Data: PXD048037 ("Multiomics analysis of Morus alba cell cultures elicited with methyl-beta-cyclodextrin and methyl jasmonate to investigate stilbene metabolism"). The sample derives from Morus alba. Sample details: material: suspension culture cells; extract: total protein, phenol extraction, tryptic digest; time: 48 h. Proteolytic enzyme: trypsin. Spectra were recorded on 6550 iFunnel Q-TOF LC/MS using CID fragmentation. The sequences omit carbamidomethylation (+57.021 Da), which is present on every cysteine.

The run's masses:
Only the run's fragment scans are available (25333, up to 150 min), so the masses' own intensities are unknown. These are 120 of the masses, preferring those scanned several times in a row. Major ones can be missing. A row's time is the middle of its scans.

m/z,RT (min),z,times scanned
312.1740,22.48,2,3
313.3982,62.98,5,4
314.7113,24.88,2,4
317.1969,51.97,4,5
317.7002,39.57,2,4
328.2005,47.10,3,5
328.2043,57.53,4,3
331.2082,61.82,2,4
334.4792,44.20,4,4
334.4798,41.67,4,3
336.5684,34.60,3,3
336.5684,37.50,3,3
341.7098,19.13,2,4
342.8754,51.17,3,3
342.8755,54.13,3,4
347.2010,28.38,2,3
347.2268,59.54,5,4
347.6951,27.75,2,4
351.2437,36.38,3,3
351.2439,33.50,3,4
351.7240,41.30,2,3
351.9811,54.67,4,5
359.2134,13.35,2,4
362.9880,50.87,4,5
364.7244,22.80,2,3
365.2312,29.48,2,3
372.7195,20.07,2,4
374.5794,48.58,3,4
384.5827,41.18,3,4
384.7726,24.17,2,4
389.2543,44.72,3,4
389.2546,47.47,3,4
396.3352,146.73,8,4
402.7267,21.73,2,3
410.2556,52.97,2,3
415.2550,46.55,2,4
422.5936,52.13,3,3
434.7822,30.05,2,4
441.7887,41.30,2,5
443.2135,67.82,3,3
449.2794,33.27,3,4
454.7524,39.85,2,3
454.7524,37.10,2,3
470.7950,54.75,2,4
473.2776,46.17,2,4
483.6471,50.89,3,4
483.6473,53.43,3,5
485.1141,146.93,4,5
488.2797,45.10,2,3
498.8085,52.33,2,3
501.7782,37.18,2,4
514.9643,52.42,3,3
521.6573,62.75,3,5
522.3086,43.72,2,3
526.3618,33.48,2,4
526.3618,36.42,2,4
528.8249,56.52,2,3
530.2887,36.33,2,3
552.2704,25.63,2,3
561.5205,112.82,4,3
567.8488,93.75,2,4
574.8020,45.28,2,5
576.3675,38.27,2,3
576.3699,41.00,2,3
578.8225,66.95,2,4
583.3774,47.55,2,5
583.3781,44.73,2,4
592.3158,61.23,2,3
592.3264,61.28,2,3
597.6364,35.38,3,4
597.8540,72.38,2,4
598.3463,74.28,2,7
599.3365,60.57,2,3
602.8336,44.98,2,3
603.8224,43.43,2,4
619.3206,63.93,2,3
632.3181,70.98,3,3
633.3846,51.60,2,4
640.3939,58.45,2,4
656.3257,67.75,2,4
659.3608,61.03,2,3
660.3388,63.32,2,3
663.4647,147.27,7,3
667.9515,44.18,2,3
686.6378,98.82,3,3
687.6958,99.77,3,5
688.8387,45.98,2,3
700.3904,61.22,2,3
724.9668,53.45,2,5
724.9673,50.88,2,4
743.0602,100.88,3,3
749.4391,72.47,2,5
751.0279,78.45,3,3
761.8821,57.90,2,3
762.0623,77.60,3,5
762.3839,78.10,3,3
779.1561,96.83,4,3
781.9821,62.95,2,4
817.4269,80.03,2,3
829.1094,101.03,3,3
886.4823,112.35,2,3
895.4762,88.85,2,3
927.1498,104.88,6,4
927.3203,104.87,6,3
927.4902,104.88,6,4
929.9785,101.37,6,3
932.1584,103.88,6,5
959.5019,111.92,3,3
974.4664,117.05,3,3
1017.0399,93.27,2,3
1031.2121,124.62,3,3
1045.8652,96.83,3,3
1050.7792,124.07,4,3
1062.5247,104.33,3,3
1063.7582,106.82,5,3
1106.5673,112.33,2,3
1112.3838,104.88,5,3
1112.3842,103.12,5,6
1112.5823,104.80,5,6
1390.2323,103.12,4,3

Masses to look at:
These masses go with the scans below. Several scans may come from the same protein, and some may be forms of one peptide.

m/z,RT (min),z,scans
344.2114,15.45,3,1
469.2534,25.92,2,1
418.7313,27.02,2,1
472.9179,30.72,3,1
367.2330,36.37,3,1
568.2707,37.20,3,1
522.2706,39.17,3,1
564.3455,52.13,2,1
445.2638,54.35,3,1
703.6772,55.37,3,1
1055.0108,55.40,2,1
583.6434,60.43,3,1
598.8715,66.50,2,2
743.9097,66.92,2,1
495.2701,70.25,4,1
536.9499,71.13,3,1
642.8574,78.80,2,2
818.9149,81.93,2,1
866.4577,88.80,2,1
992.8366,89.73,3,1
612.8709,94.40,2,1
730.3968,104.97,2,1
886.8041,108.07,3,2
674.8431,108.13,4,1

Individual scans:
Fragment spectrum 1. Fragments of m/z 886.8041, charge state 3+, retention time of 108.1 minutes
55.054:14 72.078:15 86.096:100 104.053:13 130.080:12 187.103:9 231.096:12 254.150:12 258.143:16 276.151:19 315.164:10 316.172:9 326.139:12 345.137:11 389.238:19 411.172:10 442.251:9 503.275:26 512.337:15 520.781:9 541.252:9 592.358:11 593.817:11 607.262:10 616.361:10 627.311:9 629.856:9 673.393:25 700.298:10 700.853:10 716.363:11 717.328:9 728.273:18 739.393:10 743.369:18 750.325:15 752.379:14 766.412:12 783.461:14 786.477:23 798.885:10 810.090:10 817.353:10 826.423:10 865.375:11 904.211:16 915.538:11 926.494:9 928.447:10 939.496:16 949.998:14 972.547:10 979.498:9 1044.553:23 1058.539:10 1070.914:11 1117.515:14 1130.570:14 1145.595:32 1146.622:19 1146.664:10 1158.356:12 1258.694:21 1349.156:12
Possible sequences:
1. AIMQDLATLTGGEVITEELGLNIEK [99%]
From: Chaperonin CPN60-2 (L484_015157, W9SB24, Morus notabilis)
Fragment annotation:
- y2 +EK, 276.151
- y3 +I, 389.238
- y4 +N, 503.275
- y5 +L, 616.361
- y6 +G, 673.393
- y7 +L, 786.477
- y9 +EE, 1044.553
- y10 +T, 1145.595
- y11 +I, 1258.694
- y11 2+, 629.856
- b3 +AIM, 316.172
- b7, 743.369
- b10 +TLT, 1058.539
- y2-H2O, 258.143
- y18-NH3 2+, 949.998
- b5-H2O, 541.252
- b8-H2O, 826.423
- b9-H2O, 939.496
- int(TE), 231.096
- int(TGGE), 345.137
- immonium V, 72.078
- immonium L/I, 86.096
- immonium M, 104.053

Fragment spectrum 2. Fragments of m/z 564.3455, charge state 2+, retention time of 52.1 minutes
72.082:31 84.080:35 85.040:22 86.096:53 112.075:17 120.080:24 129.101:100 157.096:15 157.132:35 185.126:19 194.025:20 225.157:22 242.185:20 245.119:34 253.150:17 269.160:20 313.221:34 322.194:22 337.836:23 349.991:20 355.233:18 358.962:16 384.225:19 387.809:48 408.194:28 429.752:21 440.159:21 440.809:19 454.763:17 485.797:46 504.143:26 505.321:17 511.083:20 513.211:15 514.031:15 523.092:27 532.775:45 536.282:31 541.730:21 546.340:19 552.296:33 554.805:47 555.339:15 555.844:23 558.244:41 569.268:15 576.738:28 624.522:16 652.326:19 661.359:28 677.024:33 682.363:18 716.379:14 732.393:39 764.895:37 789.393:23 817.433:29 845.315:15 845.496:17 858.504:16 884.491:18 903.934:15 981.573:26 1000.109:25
Possible sequences: none found

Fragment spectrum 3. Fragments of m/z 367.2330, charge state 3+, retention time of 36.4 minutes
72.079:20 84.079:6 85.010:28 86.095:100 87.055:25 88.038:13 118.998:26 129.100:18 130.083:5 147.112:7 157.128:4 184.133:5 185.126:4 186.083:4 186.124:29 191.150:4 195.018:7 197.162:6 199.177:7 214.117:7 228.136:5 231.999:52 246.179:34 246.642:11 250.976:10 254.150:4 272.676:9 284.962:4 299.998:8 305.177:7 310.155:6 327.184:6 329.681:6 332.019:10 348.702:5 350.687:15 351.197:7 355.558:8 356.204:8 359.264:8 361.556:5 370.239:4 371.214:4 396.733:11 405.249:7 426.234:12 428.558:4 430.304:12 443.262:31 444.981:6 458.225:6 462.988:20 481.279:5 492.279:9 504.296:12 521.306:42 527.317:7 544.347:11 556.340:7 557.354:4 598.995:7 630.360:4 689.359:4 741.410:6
Possible sequences:
1. KISNLNAIVK [99%]
From: Chaperonin CPN60-2 (L484_015157, W9SB24, Morus notabilis)
Fragment annotation:
- y1 +K, 147.112
- y2 +V, 246.179
- y3 +I, 359.264
- y4 +A, 430.304
- y5 +N, 544.347
- y5 2+, 272.676
- b4, 443.262
- b5 +L, 556.340
- b7 2+ +NA, 371.214
- y1-H2O, 129.100
- y5-NH3, 527.317
- b4-NH3, 426.234
- b6-NH3 2+, 327.184
- precursor-NH3 3+, 361.556
- immonium V, 72.079
- immonium K-NH3, 84.079
- immonium L/I, 86.095
- immonium N, 87.055

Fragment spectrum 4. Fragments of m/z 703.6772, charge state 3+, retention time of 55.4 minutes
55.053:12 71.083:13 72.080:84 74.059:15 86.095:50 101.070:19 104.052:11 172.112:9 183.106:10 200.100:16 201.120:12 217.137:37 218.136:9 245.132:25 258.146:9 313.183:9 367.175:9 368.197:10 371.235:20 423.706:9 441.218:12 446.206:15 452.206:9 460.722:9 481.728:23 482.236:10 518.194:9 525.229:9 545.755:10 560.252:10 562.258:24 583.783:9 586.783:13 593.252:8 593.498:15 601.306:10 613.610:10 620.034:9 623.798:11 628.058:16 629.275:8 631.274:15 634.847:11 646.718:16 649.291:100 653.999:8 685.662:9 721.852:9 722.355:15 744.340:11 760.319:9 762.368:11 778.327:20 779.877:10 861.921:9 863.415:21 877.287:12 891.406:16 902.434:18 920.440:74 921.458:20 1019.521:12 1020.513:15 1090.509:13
Possible sequences:
1. MISTSEEIAQVGTISSNGER [90%]
From: Chaperonin CPN60-2 (L484_015157, W9SB24, Morus notabilis)
Fragment annotation:
- y5, 562.258
- y7 +IS, 762.368
- y8 +T, 863.415
- y9 +G, 920.440
- y9 2+, 460.722
- y10 +V, 1019.521
- b2 +MI, 245.132
- b6, 649.291
- b7 +E, 778.327
- b8 +I, 891.406
- b10 +AQ, 1090.509
- y8-NH3 2+, 423.706
- y9-H2O, 902.434
- y9-NH3 2+, 452.206
- y12-NH3 2+, 601.306
- y14-H2O 2+, 721.852
- y14-NH3 2+, 722.355
- b6-H2O, 631.274
- b7-H2O, 760.319
- a2, 217.137
- int(VGT), 258.146
- int(IAQ), 313.183
- immonium V, 72.080
- immonium T, 74.059
- immonium L/I, 86.095
- immonium Q, 101.070
- immonium M, 104.052

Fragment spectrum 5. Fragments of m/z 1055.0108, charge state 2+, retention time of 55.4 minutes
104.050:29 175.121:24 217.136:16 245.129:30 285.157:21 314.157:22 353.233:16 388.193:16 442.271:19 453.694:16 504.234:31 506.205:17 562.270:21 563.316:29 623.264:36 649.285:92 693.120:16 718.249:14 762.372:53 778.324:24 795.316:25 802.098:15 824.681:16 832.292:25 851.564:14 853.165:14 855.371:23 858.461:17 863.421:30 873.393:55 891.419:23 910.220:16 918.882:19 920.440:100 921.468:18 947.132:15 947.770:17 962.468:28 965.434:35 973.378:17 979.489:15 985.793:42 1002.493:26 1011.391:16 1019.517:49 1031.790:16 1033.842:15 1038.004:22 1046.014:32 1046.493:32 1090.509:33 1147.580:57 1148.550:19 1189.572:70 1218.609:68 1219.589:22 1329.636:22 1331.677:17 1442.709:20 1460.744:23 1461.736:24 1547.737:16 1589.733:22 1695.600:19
The same neutral mass as scan 4, in a different charge state and at about the same time. The peaks in common include scan 4's b6, b7, b8, b10, y7, y8, y9 and y10.
Possible sequences:
1. MISTSEEIAQVGTISSNGER [99%]
From: Chaperonin CPN60-2 (L484_015157, W9SB24, Morus notabilis)
Fragment annotation:
- y1 +R, 175.121
- y7, 762.372
- y8 +T, 863.421
- y9 +G, 920.440
- y10 +V, 1019.517
- y11 +Q, 1147.580
- y12 +A, 1218.609
- y13 +I, 1331.677
- b2 +MI, 245.129
- b6, 649.285
- b7 +E, 778.324
- b8 +I, 891.419
- b9 +A, 962.468
- b10 +Q, 1090.509
- b11 +V, 1189.572
- b14 +GTI, 1460.744
- b15 +S, 1547.737
- y10-NH3, 1002.493
- b3-H2O, 314.157
- b8-H2O, 873.393
- b13-H2O, 1329.636
- b14-H2O, 1442.709
- a2, 217.136
- precursor-H2O 2+, 1046.014
- precursor-NH3 2+, 1046.493
- int(QVG), 285.157
- immonium M, 104.050
- b14 iso1, 1461.736

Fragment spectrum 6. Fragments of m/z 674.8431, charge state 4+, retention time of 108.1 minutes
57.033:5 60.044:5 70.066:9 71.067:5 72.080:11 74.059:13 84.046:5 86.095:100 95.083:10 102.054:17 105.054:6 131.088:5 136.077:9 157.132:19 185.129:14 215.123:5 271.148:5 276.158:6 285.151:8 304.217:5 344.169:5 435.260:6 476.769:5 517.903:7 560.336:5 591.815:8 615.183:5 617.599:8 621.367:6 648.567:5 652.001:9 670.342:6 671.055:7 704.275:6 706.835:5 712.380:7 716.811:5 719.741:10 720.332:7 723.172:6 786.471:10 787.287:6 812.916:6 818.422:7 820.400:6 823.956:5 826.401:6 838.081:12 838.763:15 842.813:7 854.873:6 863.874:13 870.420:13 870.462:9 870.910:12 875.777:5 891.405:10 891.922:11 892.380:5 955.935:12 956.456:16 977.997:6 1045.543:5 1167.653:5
Possible sequences:
1. AIMQDLATLTGGEVITEELGLNIEK + a calcium ion in place of two protons (+37.947 Da) (site open) [35%]
2. other [65%]
From: Chaperonin CPN60-2 (L484_015157, W9SB24, Morus notabilis), if the peptide is right
Fragment annotation:
- y1 2+ +K, 74.059
- y2 +E, 276.158
- y7, 786.471
- y16 2+, 870.420
- b2 +AI, 185.129
- b8-H2O, 826.401
- a2, 157.132
- precursor-H2O 4+, 670.342
- immonium V, 72.080
- immonium L/I, 86.095
- immonium E, 102.054

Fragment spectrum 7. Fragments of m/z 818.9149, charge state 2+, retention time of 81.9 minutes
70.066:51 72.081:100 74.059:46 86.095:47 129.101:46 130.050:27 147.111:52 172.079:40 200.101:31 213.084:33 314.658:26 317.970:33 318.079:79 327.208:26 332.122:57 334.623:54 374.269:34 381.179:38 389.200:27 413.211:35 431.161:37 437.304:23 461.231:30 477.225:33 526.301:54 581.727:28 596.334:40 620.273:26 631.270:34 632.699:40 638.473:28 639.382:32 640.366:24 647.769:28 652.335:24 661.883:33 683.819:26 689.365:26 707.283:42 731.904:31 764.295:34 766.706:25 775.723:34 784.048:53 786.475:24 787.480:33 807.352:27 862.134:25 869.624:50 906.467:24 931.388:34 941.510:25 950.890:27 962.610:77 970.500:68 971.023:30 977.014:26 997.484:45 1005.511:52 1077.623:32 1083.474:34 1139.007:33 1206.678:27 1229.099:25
Possible sequences:
1. (fo)-CELEDPLILIHEK [85%]
2. other [15%]
From: Chaperonin CPN60-2 (L484_015157, W9SB24, Morus notabilis)
Fragment annotation:
- y1 +K, 147.111
- y3 +HE, 413.211
- y4 +I, 526.301
- y5 +L, 639.382
- y8 +PLI, 962.610
- y9 +D, 1077.623
- y10 +E, 1206.678
- b2 +(fo)-CE, 318.079
- b3 +L, 431.161
- y1-H2O, 129.101
- immonium P, 70.066
- immonium L/I, 86.095

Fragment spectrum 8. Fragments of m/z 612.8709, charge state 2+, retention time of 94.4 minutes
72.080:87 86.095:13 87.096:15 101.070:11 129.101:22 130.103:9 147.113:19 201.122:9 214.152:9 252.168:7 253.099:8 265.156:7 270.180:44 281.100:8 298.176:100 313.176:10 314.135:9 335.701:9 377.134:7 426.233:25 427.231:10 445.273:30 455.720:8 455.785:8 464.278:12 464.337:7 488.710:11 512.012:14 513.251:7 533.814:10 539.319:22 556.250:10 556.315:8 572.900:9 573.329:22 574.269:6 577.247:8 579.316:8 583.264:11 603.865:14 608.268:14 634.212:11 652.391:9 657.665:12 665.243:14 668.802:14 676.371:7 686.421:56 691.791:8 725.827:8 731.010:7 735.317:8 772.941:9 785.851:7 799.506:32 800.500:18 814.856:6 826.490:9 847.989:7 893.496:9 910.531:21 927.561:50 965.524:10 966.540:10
Possible sequences:
1. (fo)-IGVQIIQNALK [70%]
2. (fo)-IGVQIIQNAIK [20%]
From: Chaperonin CPN60-2 (L484_015157, W9SB24, Morus notabilis)
Fragment annotation (first sequence):
- y1 +K, 147.113
- y4 +NAL, 445.273
- y5 +Q, 573.329
- y6 +I, 686.421
- y7 +I, 799.506
- y8 +Q, 927.561
- y8 2+, 464.278
- b3 +(fo)-IGV, 298.176
- b4 +Q, 426.233
- b5 +I, 539.319
- b6 +I, 652.391
- b9 +QNA, 965.524
- y1-H2O, 129.101
- y5-NH3, 556.315
- y8-NH3, 910.531
- y10-NH3 2+, 533.814
- a3, 270.180
- precursor-H2O 2+, 603.865
- int(IQNA), 427.231
- immonium V, 72.080
- immonium L/I, 86.095
- immonium Q, 101.070

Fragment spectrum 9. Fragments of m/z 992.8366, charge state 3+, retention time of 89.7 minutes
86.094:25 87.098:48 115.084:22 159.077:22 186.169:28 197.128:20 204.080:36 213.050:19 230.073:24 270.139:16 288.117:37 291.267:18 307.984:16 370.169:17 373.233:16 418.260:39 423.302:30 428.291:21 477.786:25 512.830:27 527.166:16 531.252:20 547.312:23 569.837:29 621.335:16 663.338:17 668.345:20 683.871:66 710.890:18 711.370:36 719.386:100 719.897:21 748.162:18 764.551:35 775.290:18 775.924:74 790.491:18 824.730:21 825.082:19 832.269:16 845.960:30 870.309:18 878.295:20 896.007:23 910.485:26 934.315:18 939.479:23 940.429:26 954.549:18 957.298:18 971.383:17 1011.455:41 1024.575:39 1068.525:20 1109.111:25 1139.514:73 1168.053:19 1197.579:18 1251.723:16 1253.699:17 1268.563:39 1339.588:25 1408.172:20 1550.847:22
Possible sequences:
1. VPILPGNVYAINDALSAEGAADDYETGLK [90%]
From: Probable 6-phosphogluconolactonase (L484_001657, W9QUG6, Morus notabilis)
Fragment annotation:
- y4, 418.260
- y5 +E, 547.312
- y8 +DDY, 940.429
- y9 +A, 1011.455
- y11 +GA, 1139.514
- y12 +E, 1268.563
- y13 +A, 1339.588
- b2 +VP, 197.128
- b4 +IL, 423.302
- b8, 790.491
- b10 +YA, 1024.575
- b12 +IN, 1251.723
- b15 +DAL, 1550.847
- int(SAE), 288.117
- int(PGNVY), 531.252
- immonium L/I, 86.094

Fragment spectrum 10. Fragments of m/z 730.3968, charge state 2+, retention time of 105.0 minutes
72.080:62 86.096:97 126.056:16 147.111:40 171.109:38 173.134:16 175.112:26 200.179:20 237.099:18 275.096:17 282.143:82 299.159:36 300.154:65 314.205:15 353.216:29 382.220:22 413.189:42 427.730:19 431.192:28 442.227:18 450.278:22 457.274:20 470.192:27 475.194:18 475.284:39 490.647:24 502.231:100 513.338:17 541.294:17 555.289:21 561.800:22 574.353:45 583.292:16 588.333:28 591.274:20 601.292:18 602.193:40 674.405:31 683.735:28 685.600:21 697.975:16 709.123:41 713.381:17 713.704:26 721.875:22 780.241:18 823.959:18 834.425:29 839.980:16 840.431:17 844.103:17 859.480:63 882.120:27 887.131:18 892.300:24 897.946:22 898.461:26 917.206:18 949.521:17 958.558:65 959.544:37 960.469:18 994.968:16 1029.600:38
Possible sequences:
1. (fo)-GITMAVDAVVTNLK [65%]
2. GIT(fo)MAVDAVVTNLK [20%]
From: Chaperonin CPN60-2 (L484_015157, W9SB24, Morus notabilis)
Fragment annotation (first sequence):
- y1 +K, 147.111
- y4 +TNL, 475.284
- y5 +V, 574.353
- y8 +DAV, 859.480
- y9 +V, 958.558
- y10 +A, 1029.600
- b3 +(fo)-GIT, 300.154
- b4 +M, 431.192
- b5 +A, 502.231
- b6 +V, 601.292
- y4-H2O, 457.274
- b3-H2O, 282.143
- b4-H2O, 413.189
- b6-H2O, 583.292
- a2, 171.109
- precursor-NH3 2+, 721.875
- immonium V, 72.080
- immonium L/I, 86.096

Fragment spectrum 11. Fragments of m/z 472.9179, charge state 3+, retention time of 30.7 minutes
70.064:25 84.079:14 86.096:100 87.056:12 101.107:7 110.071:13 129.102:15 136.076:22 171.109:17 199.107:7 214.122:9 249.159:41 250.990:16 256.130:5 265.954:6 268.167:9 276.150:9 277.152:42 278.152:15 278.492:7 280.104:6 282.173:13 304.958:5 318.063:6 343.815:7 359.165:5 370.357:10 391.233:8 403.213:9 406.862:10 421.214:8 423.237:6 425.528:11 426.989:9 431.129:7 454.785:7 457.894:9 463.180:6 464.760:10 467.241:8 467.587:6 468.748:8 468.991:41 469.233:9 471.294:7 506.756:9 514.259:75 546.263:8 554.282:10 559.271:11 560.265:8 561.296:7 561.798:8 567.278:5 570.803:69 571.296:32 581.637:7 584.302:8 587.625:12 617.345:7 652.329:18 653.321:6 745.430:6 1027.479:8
Possible sequences:
1. IYLPEKNPGEEK [90%]
From: Putative carboxylesterase 6 (L484_002486, W9RTE1, Morus notabilis)
Fragment annotation:
- y2 +EK, 276.150
- y5 +PGE, 559.271
- y9 2+, 514.259
- y10 2+ +L, 570.803
- y11 2+ +Y, 652.329
- b2 +IY, 277.152
- b10 2+, 571.296
- y1-H2O, 129.102
- y10-H2O 2+, 561.798
- a2, 249.159
- precursor-NH3 3+, 467.241
- immonium P, 70.064
- immonium L/I, 86.096
- immonium N, 87.056
- immonium K, 101.107
- immonium Y, 136.076

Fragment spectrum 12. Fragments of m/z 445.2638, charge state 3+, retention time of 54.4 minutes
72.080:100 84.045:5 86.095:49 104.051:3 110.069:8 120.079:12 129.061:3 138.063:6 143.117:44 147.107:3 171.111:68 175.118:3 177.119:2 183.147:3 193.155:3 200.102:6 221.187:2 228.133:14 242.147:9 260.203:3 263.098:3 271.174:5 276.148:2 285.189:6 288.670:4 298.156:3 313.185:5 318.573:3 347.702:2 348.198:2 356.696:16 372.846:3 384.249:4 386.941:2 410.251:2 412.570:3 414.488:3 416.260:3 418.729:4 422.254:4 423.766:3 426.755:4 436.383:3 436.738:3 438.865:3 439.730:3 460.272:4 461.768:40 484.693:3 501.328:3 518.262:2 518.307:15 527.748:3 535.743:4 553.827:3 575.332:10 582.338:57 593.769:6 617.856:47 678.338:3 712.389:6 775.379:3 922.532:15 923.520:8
Possible sequences:
1. VAGAIPIHPGFVR [99%]
From: Putative carboxylesterase 6 (L484_002486, W9RTE1, Morus notabilis)
Fragment annotation:
- y1 +R, 175.118
- y5, 575.332
- y6 +H, 712.389
- y6 2+, 356.696
- y8 +PI, 922.532
- y8 2+, 461.768
- y9 2+ +I, 518.307
- y10 2+ +A, 553.827
- y11 2+ +G, 582.338
- y12 2+ +A, 617.856
- b2 +VA, 171.111
- b3 +G, 228.133
- a2, 143.117
- int(AGA), 200.102
- int(AGAI), 313.185
- immonium V, 72.080
- immonium L/I, 86.095
- immonium H, 110.069
- immonium F, 120.079

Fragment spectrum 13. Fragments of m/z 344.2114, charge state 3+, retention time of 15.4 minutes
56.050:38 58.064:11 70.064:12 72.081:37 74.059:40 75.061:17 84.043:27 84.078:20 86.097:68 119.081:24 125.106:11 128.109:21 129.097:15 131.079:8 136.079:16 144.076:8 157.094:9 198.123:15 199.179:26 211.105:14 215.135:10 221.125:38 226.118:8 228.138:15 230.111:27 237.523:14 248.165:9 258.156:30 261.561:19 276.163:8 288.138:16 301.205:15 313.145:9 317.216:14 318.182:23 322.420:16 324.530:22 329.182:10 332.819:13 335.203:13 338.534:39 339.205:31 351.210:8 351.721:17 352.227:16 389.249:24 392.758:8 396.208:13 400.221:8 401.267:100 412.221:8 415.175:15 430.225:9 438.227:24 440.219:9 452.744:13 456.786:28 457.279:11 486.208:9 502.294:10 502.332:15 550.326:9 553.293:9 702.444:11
Possible sequences:
1. TQVTVINKK [90%]
From: VWFA domain-containing protein (L484_023908, W9R5A0, Morus notabilis)
Fragment annotation:
- y1 2+ +K, 74.059
- y3 +NK, 389.249
- y4 +I, 502.332
- y5 2+ +V, 301.205
- y6 +T, 702.444
- y6 2+, 351.721
- y7 2+ +V, 401.267
- b2 +TQ, 230.111
- b3 +V, 329.182
- b4 +T, 430.225
- y8-NH3 2+, 456.786
- b4-H2O, 412.221
- precursor-NH3 3+, 338.534
- immonium V, 72.081
- immonium Q-NH3, 84.043
- immonium L/I, 86.097

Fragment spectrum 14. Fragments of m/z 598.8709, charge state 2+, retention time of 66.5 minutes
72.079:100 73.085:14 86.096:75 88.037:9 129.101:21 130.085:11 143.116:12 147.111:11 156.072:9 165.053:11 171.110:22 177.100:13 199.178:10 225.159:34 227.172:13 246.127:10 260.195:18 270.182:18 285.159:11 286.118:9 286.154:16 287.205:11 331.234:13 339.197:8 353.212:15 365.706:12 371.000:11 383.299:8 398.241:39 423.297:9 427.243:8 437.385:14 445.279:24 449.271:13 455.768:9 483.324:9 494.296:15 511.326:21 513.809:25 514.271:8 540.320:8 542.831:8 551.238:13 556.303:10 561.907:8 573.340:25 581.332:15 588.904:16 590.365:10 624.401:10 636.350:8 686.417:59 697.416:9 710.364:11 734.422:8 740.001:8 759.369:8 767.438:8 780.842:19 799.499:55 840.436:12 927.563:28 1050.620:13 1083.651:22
Possible sequences:
1. IGVQIIQNALK [50%]
2. IGVQIIQNAIK [50%]
From: Chaperonin CPN60-2 (L484_015157, W9SB24, Morus notabilis)
Fragment annotation (first sequence):
- y1 +K, 147.111
- y2 +L, 260.195
- y3 +A, 331.234
- y4 +N, 445.279
- y5 +Q, 573.340
- y6 +I, 686.417
- y7 +I, 799.499
- y8 +Q, 927.563
- y9 2+ +V, 513.809
- y10 +G, 1083.651
- b2 +IG, 171.110
- b3 +V, 270.182
- b4 +Q, 398.241
- b5 +I, 511.326
- b6 +I, 624.401
- b10, 1050.620
- y1-H2O, 129.101
- y1-NH3, 130.085
- y5-NH3, 556.303
- y8-NH3 2+, 455.768
- b5-NH3, 494.296
- a2, 143.116
- precursor-NH3 2+, 590.365
- immonium V, 72.079
- immonium L/I, 86.096

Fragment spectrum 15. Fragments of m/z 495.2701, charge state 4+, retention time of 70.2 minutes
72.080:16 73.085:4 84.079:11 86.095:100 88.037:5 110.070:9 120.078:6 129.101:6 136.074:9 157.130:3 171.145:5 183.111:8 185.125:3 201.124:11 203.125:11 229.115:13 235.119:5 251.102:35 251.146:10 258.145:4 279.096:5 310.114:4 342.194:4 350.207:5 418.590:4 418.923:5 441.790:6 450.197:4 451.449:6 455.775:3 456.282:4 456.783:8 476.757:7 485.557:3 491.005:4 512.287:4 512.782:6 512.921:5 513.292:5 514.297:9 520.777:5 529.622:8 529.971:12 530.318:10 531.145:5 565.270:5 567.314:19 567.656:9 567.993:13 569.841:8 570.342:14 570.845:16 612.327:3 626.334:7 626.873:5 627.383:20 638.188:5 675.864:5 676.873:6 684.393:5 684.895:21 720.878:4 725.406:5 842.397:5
Possible sequences:
1. DYIHVVDLADGHIAALQK [90%]
From: UDP-glucose 4-epimerase (L484_002240, W9RMQ8, Morus notabilis)
Fragment annotation:
- y5, 530.318
- y9 2+, 476.757
- y10 2+ +A, 512.287
- y12 2+ +DL, 626.334
- y13 2+ +V, 675.864
- y14 2+ +V, 725.406
- y15 3+ +H, 529.622
- y16 3+ +I, 567.314
- b2 +DY, 279.096
- b7, 842.397
- y1-H2O, 129.101
- y2-NH3, 258.145
- y5-NH3, 513.292
- a2, 251.102
- precursor-NH3 4+, 491.005
- int(DL), 229.115
- int(IH), 251.146
- int(DGH), 310.114
- immonium V, 72.080
- immonium K-NH3, 84.079
- immonium L/I, 86.095
- immonium H, 110.070
- immonium Y, 136.074

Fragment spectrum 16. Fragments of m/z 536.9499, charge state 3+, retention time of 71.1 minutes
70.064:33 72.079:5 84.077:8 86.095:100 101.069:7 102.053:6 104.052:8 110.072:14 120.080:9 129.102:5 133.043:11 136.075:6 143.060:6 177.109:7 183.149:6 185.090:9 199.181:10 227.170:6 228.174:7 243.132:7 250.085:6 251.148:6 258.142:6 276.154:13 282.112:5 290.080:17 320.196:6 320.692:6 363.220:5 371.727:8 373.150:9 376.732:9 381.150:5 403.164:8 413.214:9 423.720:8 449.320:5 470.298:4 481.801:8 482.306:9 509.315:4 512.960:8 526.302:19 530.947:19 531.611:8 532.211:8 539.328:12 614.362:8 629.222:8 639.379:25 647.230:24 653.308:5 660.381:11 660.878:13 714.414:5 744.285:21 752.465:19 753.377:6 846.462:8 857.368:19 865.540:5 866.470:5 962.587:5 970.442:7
Against scan 7, this peptide measures about 27.99 Da lighter. Recurring here: that scan's y3, y4 and y5. Moved by the same mass: that scan's b3 to 403.164.
Possible sequences:
1. CELEDPLILIHEK [99%]
From: Chaperonin CPN60-2 (L484_015157, W9SB24, Morus notabilis)
Fragment annotation:
- y2 +EK, 276.154
- y3 +H, 413.214
- y4 +I, 526.302
- y5 +L, 639.379
- y5 2+, 320.196
- y6 +I, 752.465
- y6 2+, 376.732
- y7 +L, 865.540
- y8 +P, 962.587
- y8 2+, 481.801
- y9 2+ +D, 539.328
- y11 2+ +LE, 660.381
- b2 +CE, 290.080
- b3 +L, 403.164
- b4 +E, 532.211
- b5 +D, 647.230
- b6 +P, 744.285
- b7 +L, 857.368
- b8 +I, 970.442
- y1-H2O, 129.102
- y2-H2O, 258.142
- b5-H2O, 629.222
- a1, 133.043
- precursor-H2O 3+, 530.947
- int(EL), 243.132
- int(IH), 251.148
- immonium P, 70.064
- immonium L/I, 86.095
- immonium H, 110.072
- y8 2+ iso1, 482.306
- y11 2+ iso1, 660.878

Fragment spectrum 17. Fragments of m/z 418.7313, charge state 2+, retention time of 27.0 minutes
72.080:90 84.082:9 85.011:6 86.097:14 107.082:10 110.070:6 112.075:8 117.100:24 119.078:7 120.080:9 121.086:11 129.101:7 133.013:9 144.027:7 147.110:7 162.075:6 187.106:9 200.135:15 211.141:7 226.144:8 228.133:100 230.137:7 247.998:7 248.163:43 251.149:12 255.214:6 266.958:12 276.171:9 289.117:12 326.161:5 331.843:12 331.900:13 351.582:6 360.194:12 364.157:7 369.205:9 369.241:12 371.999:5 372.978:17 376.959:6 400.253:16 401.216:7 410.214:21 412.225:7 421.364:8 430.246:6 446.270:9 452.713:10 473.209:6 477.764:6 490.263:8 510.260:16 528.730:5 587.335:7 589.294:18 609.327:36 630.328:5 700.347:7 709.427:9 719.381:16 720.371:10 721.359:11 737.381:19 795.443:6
Possible sequences:
1. VQVFDTK [98%]
From: Probable 6-phosphogluconolactonase (L484_001657, W9QUG6, Morus notabilis)
Fragment annotation:
- y1 +K, 147.110
- y2 +T, 248.163
- y4 +FD, 510.260
- y5 +V, 609.327
- y6 +Q, 737.381
- b2 +VQ, 228.133
- b5 +VFD, 589.294
- y1-H2O, 129.101
- y6-H2O, 719.381
- y6-H2O 2+, 360.194
- a2, 200.135
- precursor-NH3 2+, 410.214
- immonium V, 72.080
- immonium F, 120.080

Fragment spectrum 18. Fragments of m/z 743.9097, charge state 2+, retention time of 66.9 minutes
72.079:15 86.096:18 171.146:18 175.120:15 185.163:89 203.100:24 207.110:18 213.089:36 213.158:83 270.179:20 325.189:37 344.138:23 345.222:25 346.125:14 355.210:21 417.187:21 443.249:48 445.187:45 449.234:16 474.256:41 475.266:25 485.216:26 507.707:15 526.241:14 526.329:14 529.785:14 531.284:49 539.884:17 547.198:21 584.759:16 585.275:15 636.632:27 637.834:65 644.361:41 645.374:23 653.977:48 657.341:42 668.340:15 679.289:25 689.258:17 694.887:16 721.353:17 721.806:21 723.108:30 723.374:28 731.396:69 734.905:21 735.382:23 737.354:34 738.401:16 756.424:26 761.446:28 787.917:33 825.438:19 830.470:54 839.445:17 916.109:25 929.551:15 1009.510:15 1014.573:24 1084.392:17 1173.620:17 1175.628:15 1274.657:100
Possible sequences: none found

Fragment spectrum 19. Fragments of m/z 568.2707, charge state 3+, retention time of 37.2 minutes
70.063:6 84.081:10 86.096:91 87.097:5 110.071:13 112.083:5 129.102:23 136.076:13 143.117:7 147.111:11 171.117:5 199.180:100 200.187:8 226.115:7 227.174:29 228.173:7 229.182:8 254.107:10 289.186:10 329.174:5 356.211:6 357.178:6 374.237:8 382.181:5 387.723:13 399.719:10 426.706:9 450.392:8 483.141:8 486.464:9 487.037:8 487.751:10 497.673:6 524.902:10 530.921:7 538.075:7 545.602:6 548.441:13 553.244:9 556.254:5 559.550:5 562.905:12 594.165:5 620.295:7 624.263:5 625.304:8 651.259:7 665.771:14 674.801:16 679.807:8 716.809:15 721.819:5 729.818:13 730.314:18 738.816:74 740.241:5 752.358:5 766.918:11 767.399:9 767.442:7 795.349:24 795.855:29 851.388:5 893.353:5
Possible sequences:
1. LLEQDN(deam)HDLGYDAAK [25%]
2. LLEQ(deam)DNHDLGYDAAK [10%]
3. other [65%]
From: Chaperonin CPN60-2 (L484_015157, W9SB24, Morus notabilis), if the peptide is right
Fragment annotation (first sequence):
- y1 +K, 147.111
- y3 +AA, 289.186
- y8 2+, 426.706
- y13 2+, 738.816
- y14 2+ +L, 795.349
- b2 +LL, 227.174
- b3 +E, 356.211
- b7, 851.388
- y1-H2O, 129.102
- y12-NH3 2+, 665.771
- y13-H2O 2+, 729.818
- y13-NH3 2+, 730.314
- a2, 199.180
- int(DN(deam)HD), 483.141
- immonium K-NH3, 84.081
- immonium L/I, 86.096
- immonium H, 110.071
- immonium Y, 136.076
- y14 2+ iso1, 795.855

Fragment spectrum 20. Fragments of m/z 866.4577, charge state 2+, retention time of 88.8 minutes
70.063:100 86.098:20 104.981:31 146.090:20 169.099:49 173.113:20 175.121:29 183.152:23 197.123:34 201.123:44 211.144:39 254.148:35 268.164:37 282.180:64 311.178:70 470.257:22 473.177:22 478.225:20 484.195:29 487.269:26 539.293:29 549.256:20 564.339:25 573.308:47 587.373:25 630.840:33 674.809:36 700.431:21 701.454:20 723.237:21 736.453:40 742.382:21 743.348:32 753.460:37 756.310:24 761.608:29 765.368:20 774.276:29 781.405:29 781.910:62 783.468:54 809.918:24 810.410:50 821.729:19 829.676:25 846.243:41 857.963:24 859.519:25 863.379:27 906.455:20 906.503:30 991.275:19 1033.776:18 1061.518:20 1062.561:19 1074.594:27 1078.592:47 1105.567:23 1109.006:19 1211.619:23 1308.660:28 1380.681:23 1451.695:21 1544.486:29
Possible sequences:
1. LPAAADDGYSALLWLR [99%]
From: Putative carboxylesterase 6 (L484_002486, W9RTE1, Morus notabilis)
Fragment annotation:
- y1 +R, 175.121
- y4 +LWL, 587.373
- y9, 1078.592
- y11 +DD, 1308.660
- y15 2+, 809.918
- b2 +LP, 211.144
- b3 +A, 282.180
- b6 +AAD, 539.293
- a2, 183.152
- immonium P, 70.063
- immonium L/I, 86.098

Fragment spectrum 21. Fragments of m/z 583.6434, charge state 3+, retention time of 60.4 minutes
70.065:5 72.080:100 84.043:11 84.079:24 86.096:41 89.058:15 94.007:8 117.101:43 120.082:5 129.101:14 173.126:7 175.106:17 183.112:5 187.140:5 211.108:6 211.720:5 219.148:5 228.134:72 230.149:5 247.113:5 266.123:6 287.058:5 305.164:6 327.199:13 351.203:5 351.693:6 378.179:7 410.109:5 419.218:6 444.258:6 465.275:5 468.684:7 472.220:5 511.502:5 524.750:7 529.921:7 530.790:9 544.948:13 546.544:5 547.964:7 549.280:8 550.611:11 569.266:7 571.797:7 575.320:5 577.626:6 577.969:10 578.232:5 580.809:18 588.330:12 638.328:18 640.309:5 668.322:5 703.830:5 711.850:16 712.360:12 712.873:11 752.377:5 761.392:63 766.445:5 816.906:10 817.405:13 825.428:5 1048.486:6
Possible sequences:
1. VQVFDTKDDLAADLAK [90%]
From: Probable 6-phosphogluconolactonase (L484_001657, W9QUG6, Morus notabilis)
Fragment annotation:
- y6, 588.330
- y11 2+, 580.809
- y12 2+ +D, 638.328
- y13 2+ +F, 711.850
- y14 2+ +V, 761.392
- y15 2+ +Q, 825.428
- y15 3+, 550.611
- b2 +VQ, 228.134
- b3 +V, 327.199
- b9, 1048.486
- b9 2+, 524.750
- y1-H2O, 129.101
- y11-H2O 2+, 571.797
- y14-H2O 2+, 752.377
- y15-NH3 2+, 816.906
- b2-NH3, 211.108
- precursor-H2O 3+, 577.626
- precursor-NH3 3+, 577.969
- int(TK), 230.149
- immonium V, 72.080
- immonium Q-NH3, 84.043
- immonium K-NH3, 84.079
- immonium L/I, 86.096
- immonium F, 120.082
- y15-NH3 2+ iso1, 817.405

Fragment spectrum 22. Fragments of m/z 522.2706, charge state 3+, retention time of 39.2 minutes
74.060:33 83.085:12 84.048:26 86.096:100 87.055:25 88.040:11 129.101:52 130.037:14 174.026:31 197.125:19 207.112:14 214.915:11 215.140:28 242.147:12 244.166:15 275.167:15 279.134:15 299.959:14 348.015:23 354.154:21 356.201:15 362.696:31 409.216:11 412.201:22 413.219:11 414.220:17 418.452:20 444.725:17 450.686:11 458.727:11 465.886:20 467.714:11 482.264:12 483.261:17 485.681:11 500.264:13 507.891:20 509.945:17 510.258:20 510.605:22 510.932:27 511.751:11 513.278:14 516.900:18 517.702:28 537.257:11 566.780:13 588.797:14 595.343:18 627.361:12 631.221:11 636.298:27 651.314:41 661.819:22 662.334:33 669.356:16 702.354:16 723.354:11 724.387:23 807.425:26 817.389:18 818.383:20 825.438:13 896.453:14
Possible sequences:
1. ELEKLETANFDQK [98%]
From: Chaperonin CPN60-2 (L484_015157, W9SB24, Morus notabilis)
Fragment annotation:
- y1 2+ +K, 74.060
- y2 +Q, 275.167
- y4 +FD, 537.257
- y5 +N, 651.314
- y7 2+ +TA, 412.201
- y11 2+, 661.819
- b4, 500.264
- y1-H2O, 129.101
- y8-H2O 2+, 467.714
- y10-NH3 2+, 588.797
- b4-H2O, 482.264
- b5-H2O, 595.343
- b6-H2O, 724.387
- b6-H2O 2+, 362.696
- b7-H2O, 825.438
- b7-H2O 2+, 413.219
- b8-H2O, 896.453
- a2, 215.140
- immonium L/I, 86.096
- immonium N, 87.055

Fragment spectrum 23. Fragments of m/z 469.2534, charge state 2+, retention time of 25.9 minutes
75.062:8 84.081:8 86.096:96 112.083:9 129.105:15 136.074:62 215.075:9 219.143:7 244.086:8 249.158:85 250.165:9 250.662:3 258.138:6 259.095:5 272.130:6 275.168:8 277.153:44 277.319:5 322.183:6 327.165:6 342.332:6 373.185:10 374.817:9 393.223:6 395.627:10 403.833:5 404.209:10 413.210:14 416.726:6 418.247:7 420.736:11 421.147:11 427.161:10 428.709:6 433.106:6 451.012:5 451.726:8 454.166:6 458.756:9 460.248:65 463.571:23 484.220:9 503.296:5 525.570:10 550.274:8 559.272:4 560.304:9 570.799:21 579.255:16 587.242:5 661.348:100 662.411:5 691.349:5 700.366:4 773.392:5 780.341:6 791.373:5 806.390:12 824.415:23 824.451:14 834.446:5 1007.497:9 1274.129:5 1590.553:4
Possible sequences:
1. LYTGDLQK [95%]
From: allene-oxide cyclase (L484_008669, W9SBB1, Morus notabilis)
Fragment annotation:
- y2 +QK, 275.168
- y5 +GDL, 560.304
- y6 +T, 661.348
- y7 +Y, 824.415
- b2 +LY, 277.153
- y7-H2O, 806.390
- b7-H2O, 773.392
- a2, 249.158
- precursor-H2O 2+, 460.248
- immonium K-NH3, 84.081
- immonium L/I, 86.096
- immonium Y, 136.074

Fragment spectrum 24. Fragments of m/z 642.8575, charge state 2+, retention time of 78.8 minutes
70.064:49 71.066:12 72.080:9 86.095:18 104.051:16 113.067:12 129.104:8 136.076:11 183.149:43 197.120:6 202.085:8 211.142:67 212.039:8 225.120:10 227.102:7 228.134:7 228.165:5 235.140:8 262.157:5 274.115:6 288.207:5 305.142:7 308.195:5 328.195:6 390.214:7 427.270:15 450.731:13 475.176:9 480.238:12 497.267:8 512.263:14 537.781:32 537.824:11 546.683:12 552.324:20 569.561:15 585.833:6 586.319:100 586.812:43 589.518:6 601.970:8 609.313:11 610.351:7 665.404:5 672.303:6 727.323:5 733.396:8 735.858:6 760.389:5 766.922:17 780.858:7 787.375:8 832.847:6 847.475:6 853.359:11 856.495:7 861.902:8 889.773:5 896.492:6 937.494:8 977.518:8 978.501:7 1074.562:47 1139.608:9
Possible sequences:
1. LPPMLLCIAEK [95%]
From: Putative carboxylesterase 6 (L484_002486, W9RTE1, Morus notabilis)
Fragment annotation:
- y6, 733.396
- y8 +ML, 977.518
- y9 +P, 1074.562
- y9 2+, 537.781
- y10 2+ +P, 586.319
- b2 +LP, 211.142
- b3 +P, 308.195
- b5 +ML, 552.324
- b6 +L, 665.404
- a2, 183.149
- immonium P, 70.064
- immonium L/I, 86.095
- immonium M, 104.051

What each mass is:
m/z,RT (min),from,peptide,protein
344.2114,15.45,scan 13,TQVTVINKK,VWFA domain-containing protein (W9R5A0)
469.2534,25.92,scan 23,LYTGDLQK,allene-oxide cyclase (W9SBB1)
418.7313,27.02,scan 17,VQVFDTK,Probable 6-phosphogluconolactonase (W9QUG6)
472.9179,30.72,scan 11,IYLPEKNPGEEK,Putative carboxylesterase 6 (W9RTE1)
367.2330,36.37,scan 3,KISNLNAIVK,Chaperonin CPN60-2 (W9SB24)
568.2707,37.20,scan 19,LLEQDN(deam)HDLGYDAAK (only a guess),"Chaperonin CPN60-2 (W9SB24), if the peptide is right"
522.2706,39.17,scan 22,ELEKLETANFDQK,Chaperonin CPN60-2 (W9SB24)
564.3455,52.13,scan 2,no label,-
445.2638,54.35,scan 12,VAGAIPIHPGFVR,Putative carboxylesterase 6 (W9RTE1)
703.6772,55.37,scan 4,MISTSEEIAQVGTISSNGER,Chaperonin CPN60-2 (W9SB24)
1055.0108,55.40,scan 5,MISTSEEIAQVGTISSNGER,Chaperonin CPN60-2 (W9SB24)
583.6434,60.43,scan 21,VQVFDTKDDLAADLAK,Probable 6-phosphogluconolactonase (W9QUG6)
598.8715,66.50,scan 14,IGVQIIQNALK (I or L uncertain),Chaperonin CPN60-2 (W9SB24)
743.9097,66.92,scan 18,no label,-
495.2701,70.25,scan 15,DYIHVVDLADGHIAALQK,UDP-glucose 4-epimerase (W9RMQ8)
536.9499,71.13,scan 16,CELEDPLILIHEK,Chaperonin CPN60-2 (W9SB24)
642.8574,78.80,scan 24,LPPMLLCIAEK,Putative carboxylesterase 6 (W9RTE1)
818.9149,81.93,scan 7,(fo)-CELEDPLILIHEK,Chaperonin CPN60-2 (W9SB24)
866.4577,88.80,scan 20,LPAAADDGYSALLWLR,Putative carboxylesterase 6 (W9RTE1)
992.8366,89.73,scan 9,VPILPGNVYAINDALSAEGAADDYETGLK,Probable 6-phosphogluconolactonase (W9QUG6)
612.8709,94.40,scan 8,(fo)-IGVQIIQNALK (I or L uncertain),Chaperonin CPN60-2 (W9SB24)
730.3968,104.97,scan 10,(fo)-GITMAVDAVVTNLK (site uncertain),Chaperonin CPN60-2 (W9SB24)
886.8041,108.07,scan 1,AIMQDLATLTGGEVITEELGLNIEK,Chaperonin CPN60-2 (W9SB24)
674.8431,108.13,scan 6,AIMQDLATLTGGEVITEELGLNIEK + a calcium ion in place of two protons (+37.947 Da) (site open) (only a guess),"Chaperonin CPN60-2 (W9SB24), if the peptide is right"

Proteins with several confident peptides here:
- Scans 1, 3, 4, 5, 7, 8, 10, 14, 16 and 22: 7 peptides of Chaperonin CPN60-2 (L484_015157, W9SB24, Morus notabilis). These scans cover residues 150-163, 168-187, 244-266, 318-342 and 456-479 of its 574 residues. Scans 6 and 19 may belong here too.
- Scans 9, 17 and 21: 3 peptides of Probable 6-phosphogluconolactonase (L484_001657, W9QUG6, Morus notabilis). These scans cover residues 79-94 and 170-198 of its 323 residues.
- Scans 11, 12, 20 and 24: 4 peptides of Putative carboxylesterase 6 (L484_002486, W9RTE1, Morus notabilis). These scans cover residues 67-78, 130-145, 193-205 and 260-270 of its 334 residues.